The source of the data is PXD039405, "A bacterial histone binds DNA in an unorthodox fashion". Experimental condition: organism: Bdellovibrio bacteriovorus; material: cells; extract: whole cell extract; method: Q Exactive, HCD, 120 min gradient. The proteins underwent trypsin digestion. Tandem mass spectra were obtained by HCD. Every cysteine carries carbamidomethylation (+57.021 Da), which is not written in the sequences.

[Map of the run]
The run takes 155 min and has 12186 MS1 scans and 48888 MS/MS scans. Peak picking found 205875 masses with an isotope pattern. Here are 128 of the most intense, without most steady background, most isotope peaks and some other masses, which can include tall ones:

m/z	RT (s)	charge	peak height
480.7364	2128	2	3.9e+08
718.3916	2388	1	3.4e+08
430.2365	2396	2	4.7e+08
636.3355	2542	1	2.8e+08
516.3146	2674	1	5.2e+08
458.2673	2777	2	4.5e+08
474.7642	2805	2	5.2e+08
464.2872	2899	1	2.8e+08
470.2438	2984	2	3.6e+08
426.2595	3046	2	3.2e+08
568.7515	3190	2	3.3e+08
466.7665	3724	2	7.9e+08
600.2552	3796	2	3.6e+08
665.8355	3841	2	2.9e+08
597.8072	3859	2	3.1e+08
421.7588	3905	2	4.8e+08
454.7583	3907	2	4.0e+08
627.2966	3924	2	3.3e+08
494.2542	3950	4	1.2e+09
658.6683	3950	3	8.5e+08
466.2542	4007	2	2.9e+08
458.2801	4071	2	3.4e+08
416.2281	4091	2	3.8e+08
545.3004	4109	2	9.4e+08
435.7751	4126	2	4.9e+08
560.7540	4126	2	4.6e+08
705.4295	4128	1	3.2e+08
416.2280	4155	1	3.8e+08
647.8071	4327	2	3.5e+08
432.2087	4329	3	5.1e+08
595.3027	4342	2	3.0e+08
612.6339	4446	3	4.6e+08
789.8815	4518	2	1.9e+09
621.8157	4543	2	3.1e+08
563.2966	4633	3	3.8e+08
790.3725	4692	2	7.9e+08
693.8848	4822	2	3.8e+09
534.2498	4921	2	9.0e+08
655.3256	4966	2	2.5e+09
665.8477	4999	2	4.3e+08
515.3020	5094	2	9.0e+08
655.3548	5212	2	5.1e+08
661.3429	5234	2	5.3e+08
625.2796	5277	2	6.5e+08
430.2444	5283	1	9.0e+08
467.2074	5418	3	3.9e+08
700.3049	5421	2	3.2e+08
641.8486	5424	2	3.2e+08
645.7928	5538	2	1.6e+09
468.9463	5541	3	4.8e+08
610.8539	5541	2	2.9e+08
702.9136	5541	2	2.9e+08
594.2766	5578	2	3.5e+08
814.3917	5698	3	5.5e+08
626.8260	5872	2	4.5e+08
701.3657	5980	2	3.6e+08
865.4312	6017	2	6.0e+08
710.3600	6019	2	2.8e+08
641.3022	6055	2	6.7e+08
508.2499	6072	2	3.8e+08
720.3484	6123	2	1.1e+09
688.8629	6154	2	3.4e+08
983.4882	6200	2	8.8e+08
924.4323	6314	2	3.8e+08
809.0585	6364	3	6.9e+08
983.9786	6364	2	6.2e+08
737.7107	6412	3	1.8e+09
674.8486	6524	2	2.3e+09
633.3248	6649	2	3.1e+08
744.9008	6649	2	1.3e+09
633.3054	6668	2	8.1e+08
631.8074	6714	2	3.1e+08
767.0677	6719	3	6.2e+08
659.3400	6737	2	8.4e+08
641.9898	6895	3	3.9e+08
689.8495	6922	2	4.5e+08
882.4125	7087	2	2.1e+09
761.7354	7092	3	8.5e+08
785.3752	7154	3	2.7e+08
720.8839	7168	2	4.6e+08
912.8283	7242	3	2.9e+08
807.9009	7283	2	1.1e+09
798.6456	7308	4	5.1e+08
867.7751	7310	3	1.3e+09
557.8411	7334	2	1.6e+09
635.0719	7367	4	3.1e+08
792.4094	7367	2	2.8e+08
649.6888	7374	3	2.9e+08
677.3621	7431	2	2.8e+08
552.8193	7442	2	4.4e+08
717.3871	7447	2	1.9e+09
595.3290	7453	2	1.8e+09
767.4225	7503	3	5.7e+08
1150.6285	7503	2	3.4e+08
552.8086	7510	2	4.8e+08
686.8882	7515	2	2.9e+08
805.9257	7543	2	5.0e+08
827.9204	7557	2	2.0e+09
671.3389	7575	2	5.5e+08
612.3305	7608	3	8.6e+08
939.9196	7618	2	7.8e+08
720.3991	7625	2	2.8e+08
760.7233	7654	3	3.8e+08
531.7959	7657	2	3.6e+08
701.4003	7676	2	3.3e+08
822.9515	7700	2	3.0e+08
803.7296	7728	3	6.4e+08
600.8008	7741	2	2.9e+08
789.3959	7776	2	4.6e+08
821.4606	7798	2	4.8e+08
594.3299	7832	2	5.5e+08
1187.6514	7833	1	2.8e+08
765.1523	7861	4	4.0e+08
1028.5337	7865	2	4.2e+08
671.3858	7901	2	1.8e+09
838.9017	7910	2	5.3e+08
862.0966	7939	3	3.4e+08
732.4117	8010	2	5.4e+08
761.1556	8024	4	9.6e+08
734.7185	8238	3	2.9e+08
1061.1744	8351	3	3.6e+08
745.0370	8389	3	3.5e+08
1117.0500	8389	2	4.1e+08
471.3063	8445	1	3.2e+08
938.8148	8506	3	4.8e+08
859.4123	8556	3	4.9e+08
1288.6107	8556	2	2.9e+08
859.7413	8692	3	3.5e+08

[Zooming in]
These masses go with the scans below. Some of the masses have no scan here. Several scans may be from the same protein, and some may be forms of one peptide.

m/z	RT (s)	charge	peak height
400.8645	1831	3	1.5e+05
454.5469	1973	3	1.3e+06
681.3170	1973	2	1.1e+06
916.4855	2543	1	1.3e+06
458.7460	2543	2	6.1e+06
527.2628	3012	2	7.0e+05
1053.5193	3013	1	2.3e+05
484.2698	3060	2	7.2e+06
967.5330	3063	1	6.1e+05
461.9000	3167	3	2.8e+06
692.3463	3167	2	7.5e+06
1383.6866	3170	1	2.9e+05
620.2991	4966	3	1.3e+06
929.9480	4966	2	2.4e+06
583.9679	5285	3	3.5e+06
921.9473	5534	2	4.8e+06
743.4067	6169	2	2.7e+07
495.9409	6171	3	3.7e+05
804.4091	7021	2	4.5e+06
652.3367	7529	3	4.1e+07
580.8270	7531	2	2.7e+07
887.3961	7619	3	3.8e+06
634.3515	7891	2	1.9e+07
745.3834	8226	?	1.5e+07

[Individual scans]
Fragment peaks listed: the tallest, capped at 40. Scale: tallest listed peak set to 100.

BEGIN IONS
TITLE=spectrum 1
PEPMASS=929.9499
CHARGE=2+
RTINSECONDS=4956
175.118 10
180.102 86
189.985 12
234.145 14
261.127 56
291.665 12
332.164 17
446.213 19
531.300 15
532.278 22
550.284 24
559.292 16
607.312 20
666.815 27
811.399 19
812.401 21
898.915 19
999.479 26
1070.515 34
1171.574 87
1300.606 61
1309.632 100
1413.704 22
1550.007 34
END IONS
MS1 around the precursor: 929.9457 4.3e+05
Peptide call: IM(+15.99)ANLETASTNFSQTSK 0.99
Source protein: ABC transporter substrate binding protein (Bd3413, Q6MHX1)
Peak labels:
y2: 234.15
b2: 261.13
b3: 332.16
b4: 446.21
a5: 531.30
y5-18: 532.28
y5: 550.28
b5: 559.29
y7: 811.40
y9: 999.48
y10: 1070.52
y11: 1171.57
y12: 1300.61
b12: 1309.63
y13: 1413.70

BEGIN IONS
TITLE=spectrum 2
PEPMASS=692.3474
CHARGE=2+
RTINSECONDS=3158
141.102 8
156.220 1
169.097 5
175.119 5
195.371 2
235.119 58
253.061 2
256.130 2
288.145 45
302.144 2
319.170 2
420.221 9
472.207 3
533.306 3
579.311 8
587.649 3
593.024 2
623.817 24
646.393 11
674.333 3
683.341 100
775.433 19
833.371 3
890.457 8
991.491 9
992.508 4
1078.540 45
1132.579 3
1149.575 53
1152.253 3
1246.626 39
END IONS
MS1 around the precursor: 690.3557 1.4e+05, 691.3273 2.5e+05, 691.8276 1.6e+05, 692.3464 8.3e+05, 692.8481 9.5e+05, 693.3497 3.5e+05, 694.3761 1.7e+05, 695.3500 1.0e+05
Peptide call: HPASTDELITGSR 0.99
Source protein: Lipoprotein (Bd3070, Q6MIS8)
Peak labels:
int(PA-28): 141.10
int(PA): 169.10
y1: 175.12
b2: 235.12
int(PAS): 256.13
b3-18: 288.15
y3-17: 302.14
y3: 319.17
y4: 420.22
int(PASTD): 472.21
y5: 533.31
y12^2+: 623.82
y6: 646.39
precursor-18^2+: 683.34
y7: 775.43
b8-18: 833.37
y8: 890.46
y9: 991.49
y10: 1078.54
y11: 1149.58
y12: 1246.63

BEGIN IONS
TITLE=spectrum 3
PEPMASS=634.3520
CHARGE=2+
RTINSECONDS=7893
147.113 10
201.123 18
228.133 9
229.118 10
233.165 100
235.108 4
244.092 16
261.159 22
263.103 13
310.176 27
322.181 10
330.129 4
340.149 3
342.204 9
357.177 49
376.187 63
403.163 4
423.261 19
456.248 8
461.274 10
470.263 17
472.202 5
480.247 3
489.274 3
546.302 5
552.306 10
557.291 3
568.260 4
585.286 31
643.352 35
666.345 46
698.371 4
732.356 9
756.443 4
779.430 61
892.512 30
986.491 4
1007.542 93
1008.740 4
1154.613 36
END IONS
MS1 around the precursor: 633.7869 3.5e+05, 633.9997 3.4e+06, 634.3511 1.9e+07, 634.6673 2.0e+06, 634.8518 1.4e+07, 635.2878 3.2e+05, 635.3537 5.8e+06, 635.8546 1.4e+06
Peptide call: IFDIINELYK 0.99
Source protein: ABC transporter substrate binding protein (Bd3413, Q6MHX1)
Peak labels:
y1: 147.11
int(DI-28): 201.12
int(IN): 228.13
int(DI): 229.12
a2: 233.17
int(FD-28): 235.11
int(NE): 244.09
b2: 261.16
int(FD): 263.10
y2: 310.18
int(DII): 342.20
int(INE): 357.18
b3: 376.19
y3: 423.26
int(DIIN): 456.25
a4: 461.27
int(IINE): 470.26
b4: 489.27
y4: 552.31
y5: 666.35
y6: 779.43
y7: 892.51
y8: 1007.54
y9: 1154.61
Probably mixed in: LCELSVIVDDLPGNLSR (3+, m/z 634.00): b3 403.16, y5 546.30, y6 643.35, y9 986.49

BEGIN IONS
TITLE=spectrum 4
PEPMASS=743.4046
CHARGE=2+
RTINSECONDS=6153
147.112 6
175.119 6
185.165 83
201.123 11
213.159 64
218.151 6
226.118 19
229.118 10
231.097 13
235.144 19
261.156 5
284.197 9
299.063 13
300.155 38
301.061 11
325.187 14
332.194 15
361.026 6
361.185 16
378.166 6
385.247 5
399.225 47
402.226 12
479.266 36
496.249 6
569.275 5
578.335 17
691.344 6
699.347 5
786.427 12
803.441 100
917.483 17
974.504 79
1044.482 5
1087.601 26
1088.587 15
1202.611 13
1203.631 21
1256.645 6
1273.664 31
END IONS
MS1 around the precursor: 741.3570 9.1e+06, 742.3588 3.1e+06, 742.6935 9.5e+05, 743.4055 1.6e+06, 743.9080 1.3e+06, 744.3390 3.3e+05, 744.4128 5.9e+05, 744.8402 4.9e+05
Peptide call: VLADIGNPQVFNAK 0.99
Source protein: Lipoprotein (Bd3070, Q6MIS8)
Peak labels:
y1: 147.11
a2: 185.17
y2-17: 201.12
b2: 213.16
y2: 218.15
int(PQ): 226.12
int(DI): 229.12
b3: 284.20
int(LAD): 300.16
int(PQV): 325.19
y3: 332.19
b4: 399.23
y7^2+: 402.23
y4: 479.27
y5: 578.34
y7-17: 786.43
y7: 803.44
y8: 917.48
y9: 974.50
y10: 1087.60
y11: 1202.61
y12-17: 1256.65
y12: 1273.66

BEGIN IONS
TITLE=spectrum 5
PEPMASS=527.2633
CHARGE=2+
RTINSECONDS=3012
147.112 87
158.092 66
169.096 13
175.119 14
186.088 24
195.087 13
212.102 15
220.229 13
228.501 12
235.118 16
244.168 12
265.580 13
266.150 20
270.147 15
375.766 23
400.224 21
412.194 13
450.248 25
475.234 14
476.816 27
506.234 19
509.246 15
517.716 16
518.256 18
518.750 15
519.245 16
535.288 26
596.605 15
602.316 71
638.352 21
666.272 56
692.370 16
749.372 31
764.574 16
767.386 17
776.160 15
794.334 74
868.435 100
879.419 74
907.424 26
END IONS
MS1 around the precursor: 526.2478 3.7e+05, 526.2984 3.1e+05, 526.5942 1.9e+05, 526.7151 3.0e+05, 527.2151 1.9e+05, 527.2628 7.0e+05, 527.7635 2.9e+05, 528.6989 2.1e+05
Peptide call: NATEVEQLK with a sodium ion in place of a proton (+21.982 Da) (unlocalised) 0.90
Source protein: Lipoprotein (Bd3070, Q6MIS8)
Peak labels:
y1: 147.11
a2: 158.09
b2: 186.09
y4^2+: 270.15
precursor-18^2+: 518.26
precursor-17^2+: 518.75
y5: 638.35
b6: 666.27
y6-18: 749.37
y6: 767.39
b7: 794.33
y7: 868.44
a8: 879.42
b8: 907.42

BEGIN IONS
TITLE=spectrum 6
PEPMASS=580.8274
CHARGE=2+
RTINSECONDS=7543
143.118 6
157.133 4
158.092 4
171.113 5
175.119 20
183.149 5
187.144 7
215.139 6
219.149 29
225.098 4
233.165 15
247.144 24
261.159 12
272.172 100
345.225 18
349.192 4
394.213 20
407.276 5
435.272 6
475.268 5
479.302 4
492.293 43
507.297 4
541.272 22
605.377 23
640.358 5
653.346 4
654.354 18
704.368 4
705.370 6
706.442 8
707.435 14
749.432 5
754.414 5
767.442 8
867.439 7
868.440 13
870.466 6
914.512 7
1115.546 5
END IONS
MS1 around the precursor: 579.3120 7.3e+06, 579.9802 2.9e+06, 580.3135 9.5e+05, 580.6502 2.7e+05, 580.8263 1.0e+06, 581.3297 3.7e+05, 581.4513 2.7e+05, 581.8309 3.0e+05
Peptide call: FVFIIPGDPR 0.99
Source protein: ABC transporter substrate binding protein (Bd3413, Q6MHX1)
Peak labels:
y1-17: 158.09
y1: 175.12
a2: 219.15
int(FI-28): 233.17
b2: 247.14
int(FI): 261.16
y2: 272.17
b3: 394.21
a4: 479.30
b4: 507.30
y5: 541.27
y6: 654.35
y7-18: 749.43
y7: 767.44
y8: 914.51
Probably mixed in: LALHSMVDYTLFGIR (3+, m/z 579.31): y3 345.23, b4 435.27, y4 492.29, y5 605.38, b6 653.35, b8 867.44

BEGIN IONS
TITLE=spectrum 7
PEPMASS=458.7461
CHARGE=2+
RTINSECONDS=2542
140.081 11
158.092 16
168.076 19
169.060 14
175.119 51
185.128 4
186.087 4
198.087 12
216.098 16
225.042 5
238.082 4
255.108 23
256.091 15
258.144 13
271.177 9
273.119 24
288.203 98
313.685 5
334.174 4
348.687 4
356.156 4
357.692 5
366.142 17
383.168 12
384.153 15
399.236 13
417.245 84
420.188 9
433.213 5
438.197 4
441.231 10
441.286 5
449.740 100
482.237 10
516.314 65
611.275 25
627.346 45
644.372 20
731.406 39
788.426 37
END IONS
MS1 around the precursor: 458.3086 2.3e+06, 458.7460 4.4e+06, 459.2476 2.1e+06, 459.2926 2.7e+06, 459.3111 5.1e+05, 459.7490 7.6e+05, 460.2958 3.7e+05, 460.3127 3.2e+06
Peptide call: QGSQVEIR 0.99
Source protein: ABC transporter substrate binding protein (Bd3413, Q6MHX1)
Peak labels:
a2: 158.09
b2-18: 168.08
b2-17: 169.06
y1: 175.12
b2: 186.09
int(SQ-18): 198.09
int(SQ): 216.10
b3-18: 255.11
b3-17: 256.09
y2-17: 271.18
b3: 273.12
y2: 288.20
y5-18^2+: 313.69
y6-17^2+: 357.69
b4-18: 383.17
b4-17: 384.15
y3-18: 399.24
y3: 417.25
precursor-18^2+: 449.74
b5-18: 482.24
y4: 516.31
b6-18: 611.28
y5-17: 627.35
y5: 644.37
y6: 731.41
y7: 788.43

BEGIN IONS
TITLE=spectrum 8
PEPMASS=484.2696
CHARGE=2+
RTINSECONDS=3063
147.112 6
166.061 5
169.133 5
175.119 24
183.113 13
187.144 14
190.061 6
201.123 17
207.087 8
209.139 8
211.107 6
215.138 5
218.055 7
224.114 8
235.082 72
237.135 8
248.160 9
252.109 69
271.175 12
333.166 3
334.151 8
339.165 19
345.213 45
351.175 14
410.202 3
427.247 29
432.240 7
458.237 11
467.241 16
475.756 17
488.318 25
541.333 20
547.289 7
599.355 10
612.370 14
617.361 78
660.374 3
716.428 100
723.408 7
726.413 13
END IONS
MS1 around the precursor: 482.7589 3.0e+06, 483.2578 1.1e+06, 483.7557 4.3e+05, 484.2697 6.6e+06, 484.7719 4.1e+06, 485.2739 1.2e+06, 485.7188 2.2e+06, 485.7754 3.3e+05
Peptide call: NHVESLLR 0.99
Source protein: ABC transporter substrate binding protein (Bd3413, Q6MHX1)
Peak labels:
y1: 175.12
int(SL-18): 183.11
int(SL): 201.12
int(HV-28): 209.14
a2: 224.11
b2-17: 235.08
int(HV): 237.14
b2: 252.11
y2-17: 271.18
b3-18: 333.17
b3-17: 334.15
b3: 351.18
y7^2+: 427.25
precursor-17^2+: 475.76
y4: 488.32
y5-18: 599.36
y5: 617.36
y6: 716.43

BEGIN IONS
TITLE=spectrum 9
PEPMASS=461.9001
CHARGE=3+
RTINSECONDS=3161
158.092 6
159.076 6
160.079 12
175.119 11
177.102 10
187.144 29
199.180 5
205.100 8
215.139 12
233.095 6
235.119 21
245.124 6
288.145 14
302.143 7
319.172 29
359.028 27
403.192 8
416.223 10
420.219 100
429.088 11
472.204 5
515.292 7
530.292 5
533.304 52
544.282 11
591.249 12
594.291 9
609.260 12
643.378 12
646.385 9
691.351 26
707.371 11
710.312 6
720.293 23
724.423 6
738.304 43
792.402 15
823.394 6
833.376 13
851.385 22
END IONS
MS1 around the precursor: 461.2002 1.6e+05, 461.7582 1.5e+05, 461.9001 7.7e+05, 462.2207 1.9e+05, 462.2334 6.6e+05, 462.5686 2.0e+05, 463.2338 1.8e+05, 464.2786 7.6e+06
Same neutral mass as scan 2, in a different charge state and at about the same time. The peaks in common include that scan's b2, y1, y3, y4, y5 and y6.
Peptide call: HPASTDELITGSR 0.99
Source protein: Lipoprotein (Bd3070, Q6MIS8)
Peak labels:
y1-17: 158.09
int(AS): 159.08
y1: 175.12
int(IT-28): 187.14
int(IT): 215.14
b2: 235.12
y2-17: 245.12
b3-18: 288.15
y3-17: 302.14
y3: 319.17
y4-17: 403.19
y4: 420.22
int(PASTD): 472.20
y5-18: 515.29
y5: 533.30
b6-18: 591.25
b6: 609.26
y6: 646.39
a7: 710.31
b7-18: 720.29
b7: 738.30
a8: 823.39
b8-18: 833.38
b8: 851.39

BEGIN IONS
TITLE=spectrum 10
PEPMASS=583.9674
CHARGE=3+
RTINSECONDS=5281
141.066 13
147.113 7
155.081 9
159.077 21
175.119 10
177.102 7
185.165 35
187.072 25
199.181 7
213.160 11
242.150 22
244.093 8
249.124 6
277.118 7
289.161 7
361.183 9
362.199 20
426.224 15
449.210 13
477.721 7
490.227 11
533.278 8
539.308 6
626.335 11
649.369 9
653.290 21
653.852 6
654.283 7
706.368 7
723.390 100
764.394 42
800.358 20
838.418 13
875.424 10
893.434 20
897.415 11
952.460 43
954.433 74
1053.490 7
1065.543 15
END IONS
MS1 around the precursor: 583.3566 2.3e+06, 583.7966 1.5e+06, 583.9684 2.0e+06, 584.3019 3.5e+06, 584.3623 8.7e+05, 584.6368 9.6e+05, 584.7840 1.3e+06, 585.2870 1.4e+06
Peptide call: GEGSLGALINDPSIHNR 0.99
Source protein: ABC transporter substrate binding protein (Bd3413, Q6MHX1)
Peak labels:
a2: 159.08
y1: 175.12
b2: 187.07
int(LGA): 242.15
b3: 244.09
y2: 289.16
y6^2+: 362.20
y3: 426.22
y9^2+: 533.28
y4: 539.31
y5: 626.34
y12^2+: 653.85
y6-17: 706.37
y6: 723.39
y7: 838.42
y8: 952.46
y9: 1065.54
Probably mixed in: LVGPFYEGER (2+, m/z 583.80): b2 213.16, y3 361.18, y4 490.23, y5 653.29, y6 800.36, y7 897.42, y8 954.43

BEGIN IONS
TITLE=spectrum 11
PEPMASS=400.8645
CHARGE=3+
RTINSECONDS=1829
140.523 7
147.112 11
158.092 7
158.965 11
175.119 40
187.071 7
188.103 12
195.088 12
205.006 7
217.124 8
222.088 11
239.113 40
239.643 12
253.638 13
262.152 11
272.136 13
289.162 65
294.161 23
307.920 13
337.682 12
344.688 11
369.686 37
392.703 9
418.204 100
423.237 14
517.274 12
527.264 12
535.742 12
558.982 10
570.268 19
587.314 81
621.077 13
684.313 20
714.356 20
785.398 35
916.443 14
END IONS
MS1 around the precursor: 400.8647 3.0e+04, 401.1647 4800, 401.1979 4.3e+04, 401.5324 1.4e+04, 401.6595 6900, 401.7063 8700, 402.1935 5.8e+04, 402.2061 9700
Peptide call: ITHAM(+15.99)NVENR 0.99
Source protein: ABC transporter substrate binding protein (Bd3413, Q6MHX1)
Peak labels:
y1-17: 158.09
y1: 175.12
int(TH): 239.11
y2-17: 272.14
y2: 289.16
y3: 418.20
b4: 423.24
y4: 517.27
y9-17^2+: 535.74
b5: 570.27
b6: 684.31
y6-64: 714.36

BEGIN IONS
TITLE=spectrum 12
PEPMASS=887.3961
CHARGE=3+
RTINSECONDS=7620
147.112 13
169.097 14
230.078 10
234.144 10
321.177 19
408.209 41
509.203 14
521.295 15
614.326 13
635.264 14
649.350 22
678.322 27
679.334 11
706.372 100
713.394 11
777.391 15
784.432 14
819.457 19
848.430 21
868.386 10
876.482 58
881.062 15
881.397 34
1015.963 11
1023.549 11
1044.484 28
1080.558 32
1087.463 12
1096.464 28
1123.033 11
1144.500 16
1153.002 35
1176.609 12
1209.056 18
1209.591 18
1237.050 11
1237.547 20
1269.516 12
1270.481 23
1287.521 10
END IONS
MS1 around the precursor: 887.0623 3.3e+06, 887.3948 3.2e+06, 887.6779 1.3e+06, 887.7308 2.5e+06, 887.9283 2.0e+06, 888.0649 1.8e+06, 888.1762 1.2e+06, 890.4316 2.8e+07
Peptide call: no confident match

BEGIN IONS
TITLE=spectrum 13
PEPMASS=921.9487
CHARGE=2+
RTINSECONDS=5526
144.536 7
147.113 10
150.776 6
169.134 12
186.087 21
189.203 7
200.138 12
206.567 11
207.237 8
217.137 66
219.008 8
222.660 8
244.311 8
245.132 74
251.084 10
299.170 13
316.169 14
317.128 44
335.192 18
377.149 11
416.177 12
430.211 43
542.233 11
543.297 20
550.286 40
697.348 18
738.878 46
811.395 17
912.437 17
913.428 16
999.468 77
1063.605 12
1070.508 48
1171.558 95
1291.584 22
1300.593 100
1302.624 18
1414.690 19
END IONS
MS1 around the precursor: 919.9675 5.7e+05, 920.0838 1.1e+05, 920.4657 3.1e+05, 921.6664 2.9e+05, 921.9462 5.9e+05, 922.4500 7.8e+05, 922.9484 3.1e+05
Compared with scan 1, the neutral mass is about 16.00 Da lighter. The peaks in common include scan 1's y5, y7, y9, y10, y11 and y12. Moved by the same mass: that scan's b2 to 245.13, b3 to 316.17, b4 to 430.21, b5 to 543.30.
Peptide call: IMANLETASTNFSQTSK 0.99
Source protein: ABC transporter substrate binding protein (Bd3413, Q6MHX1)
Peak labels:
y1: 147.11
int(AN): 186.09
a2: 217.14
b2: 245.13
int(ANL): 299.17
b3: 316.17
int(MAN): 317.13
y3: 335.19
b4: 430.21
b5: 543.30
y5: 550.29
y6: 697.35
y7: 811.40
y8: 912.44
precursor-17^2+: 913.43
y9: 999.47
y10: 1070.51
y11: 1171.56
y12: 1300.59

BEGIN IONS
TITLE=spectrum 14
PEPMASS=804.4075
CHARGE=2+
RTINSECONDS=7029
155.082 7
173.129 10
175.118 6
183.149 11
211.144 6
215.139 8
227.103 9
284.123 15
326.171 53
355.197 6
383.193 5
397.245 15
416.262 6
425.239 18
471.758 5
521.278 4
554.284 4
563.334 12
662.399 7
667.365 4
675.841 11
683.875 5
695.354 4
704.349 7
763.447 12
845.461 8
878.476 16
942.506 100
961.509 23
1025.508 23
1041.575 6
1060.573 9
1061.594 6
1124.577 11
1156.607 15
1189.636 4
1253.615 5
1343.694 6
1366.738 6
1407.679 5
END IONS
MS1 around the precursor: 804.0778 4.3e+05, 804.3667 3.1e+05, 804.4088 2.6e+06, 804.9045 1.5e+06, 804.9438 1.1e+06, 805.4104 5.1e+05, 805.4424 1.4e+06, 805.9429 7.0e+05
Peptide call: SIGPEVM(+15.99)DTVFQIR 0.99
Source protein: Lipoprotein (Bd3070, Q6MIS8)
Peak labels:
a2: 173.13
y1: 175.12
int(GPE): 284.12
int(PEV): 326.17
b4: 355.20
int(GPEV): 383.19
y3: 416.26
y9-17^2+: 554.28
y4: 563.33
y5: 662.40
y11^2+: 675.84
y12-18^2+: 695.35
y12^2+: 704.35
y6: 763.45
y7: 878.48
y8-64: 961.51
y8: 1025.51
y9-64: 1060.57
y9: 1124.58
y10: 1253.62
y12-64: 1343.69
y12: 1407.68
Probably mixed in: EIPLDVPPQVCITK (2+, m/z 804.94): y4 521.28, b6 667.37, y8 942.51, y9 1041.58, y10 1156.61, y12 1366.74

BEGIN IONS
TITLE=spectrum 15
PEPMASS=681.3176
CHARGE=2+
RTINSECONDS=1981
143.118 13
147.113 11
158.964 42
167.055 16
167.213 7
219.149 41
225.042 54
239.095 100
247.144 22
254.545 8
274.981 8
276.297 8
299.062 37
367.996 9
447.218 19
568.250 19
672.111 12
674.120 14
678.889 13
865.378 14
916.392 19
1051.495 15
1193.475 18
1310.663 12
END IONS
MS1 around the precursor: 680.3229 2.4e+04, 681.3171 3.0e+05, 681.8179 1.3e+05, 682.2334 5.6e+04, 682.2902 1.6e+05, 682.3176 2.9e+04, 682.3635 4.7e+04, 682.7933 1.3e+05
Peptide call: FVAQM(+15.99)NAHGGGEK 0.90
Source protein: ABC transporter substrate binding protein (Bd3413, Q6MHX1)
Peak labels:
y1: 147.11
a2: 219.15
b2: 247.14
y5: 447.22
y9: 916.39
y11-64: 1051.50

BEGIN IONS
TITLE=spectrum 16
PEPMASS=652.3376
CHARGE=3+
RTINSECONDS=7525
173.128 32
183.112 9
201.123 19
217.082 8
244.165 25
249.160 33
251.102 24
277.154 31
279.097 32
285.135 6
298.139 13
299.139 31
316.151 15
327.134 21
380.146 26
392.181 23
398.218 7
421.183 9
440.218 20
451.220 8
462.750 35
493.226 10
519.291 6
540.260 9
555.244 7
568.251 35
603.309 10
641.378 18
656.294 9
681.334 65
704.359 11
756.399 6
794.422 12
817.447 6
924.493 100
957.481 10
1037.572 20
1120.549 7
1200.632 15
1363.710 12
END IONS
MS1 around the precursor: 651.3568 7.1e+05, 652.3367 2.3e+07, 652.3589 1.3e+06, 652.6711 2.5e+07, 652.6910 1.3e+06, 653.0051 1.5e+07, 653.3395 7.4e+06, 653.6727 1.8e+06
Peptide call: VTDYLYYLPADHFLPK 0.95
Source protein: Lipoprotein (Bd3070, Q6MIS8)
Peak labels:
a2: 173.13
b2-18: 183.11
b2: 201.12
int(TD): 217.08
y2: 244.17
int(YL-28): 249.16
int(DY-28): 251.10
int(YL): 277.15
int(DY): 279.10
int(HF): 285.14
b3-18: 298.14
int(YY-28): 299.14
b3: 316.15
int(YY): 327.13
int(TDY): 380.15
int(DYL): 392.18
int(HFL): 398.22
int(PADH): 421.18
int(YLY): 440.22
y8^2+: 462.75
int(TDYL): 493.23
y9^2+: 519.29
int(DYLY): 555.24
int(PADHF): 568.25
y5: 641.38
int(PADHFL): 681.33
y6: 756.40
y8: 924.49
y9: 1037.57
y10: 1200.63
y11: 1363.71

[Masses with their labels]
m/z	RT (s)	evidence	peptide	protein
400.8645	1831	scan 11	ITHAM(+15.99)NVENR	ABC transporter substrate binding protein (Q6MHX1)
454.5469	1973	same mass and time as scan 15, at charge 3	FVAQM(+15.99)NAHGGGEK	ABC transporter substrate binding protein (Q6MHX1)
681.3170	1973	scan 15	FVAQM(+15.99)NAHGGGEK	ABC transporter substrate binding protein (Q6MHX1)
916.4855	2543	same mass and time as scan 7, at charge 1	QGSQVEIR	ABC transporter substrate binding protein (Q6MHX1)
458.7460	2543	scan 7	QGSQVEIR	ABC transporter substrate binding protein (Q6MHX1)
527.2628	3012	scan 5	NATEVEQLK with a sodium ion in place of a proton (+21.982 Da); the site is not settled	Lipoprotein (Q6MIS8)
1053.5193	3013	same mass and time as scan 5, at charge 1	NATEVEQLK, carrying a sodium ion in place of a proton (+21.982 Da) at an undetermined site	Lipoprotein (Q6MIS8)
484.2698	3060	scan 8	NHVESLLR	ABC transporter substrate binding protein (Q6MHX1)
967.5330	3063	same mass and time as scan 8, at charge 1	NHVESLLR	ABC transporter substrate binding protein (Q6MHX1)
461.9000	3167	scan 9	HPASTDELITGSR	Lipoprotein (Q6MIS8)
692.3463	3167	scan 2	HPASTDELITGSR	Lipoprotein (Q6MIS8)
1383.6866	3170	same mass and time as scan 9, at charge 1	HPASTDELITGSR	Lipoprotein (Q6MIS8)
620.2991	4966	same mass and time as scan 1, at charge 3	IM(+15.99)ANLETASTNFSQTSK	ABC transporter substrate binding protein (Q6MHX1)
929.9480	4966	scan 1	IM(+15.99)ANLETASTNFSQTSK	ABC transporter substrate binding protein (Q6MHX1)
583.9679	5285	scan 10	GEGSLGALINDPSIHNR	ABC transporter substrate binding protein (Q6MHX1)
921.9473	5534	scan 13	IMANLETASTNFSQTSK	ABC transporter substrate binding protein (Q6MHX1)
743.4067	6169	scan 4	VLADIGNPQVFNAK	Lipoprotein (Q6MIS8)
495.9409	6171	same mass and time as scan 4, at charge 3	VLADIGNPQVFNAK	Lipoprotein (Q6MIS8)
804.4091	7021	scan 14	SIGPEVM(+15.99)DTVFQIR	Lipoprotein (Q6MIS8)
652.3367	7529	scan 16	VTDYLYYLPADHFLPK	Lipoprotein (Q6MIS8)
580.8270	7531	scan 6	FVFIIPGDPR	ABC transporter substrate binding protein (Q6MHX1)
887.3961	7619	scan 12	no label	-
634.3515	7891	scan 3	IFDIINELYK	ABC transporter substrate binding protein (Q6MHX1)
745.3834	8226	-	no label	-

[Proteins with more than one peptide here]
- Scans 1, 3, 6, 7, 8, 10, 11, 13 and 15: 8 peptides of ABC transporter substrate binding protein (Bd3413, Q6MHX1). These scans cover residues 96-103, 112-121, 153-172, 176-192, 197-209, 227-243 and 255-262 of its 271 residues.
- Scans 2, 4, 5, 9, 14 and 16: 5 peptides of Lipoprotein (Bd3070, Q6MIS8). These scans cover residues 32-44, 46-59 and 68-106 of its 509 residues.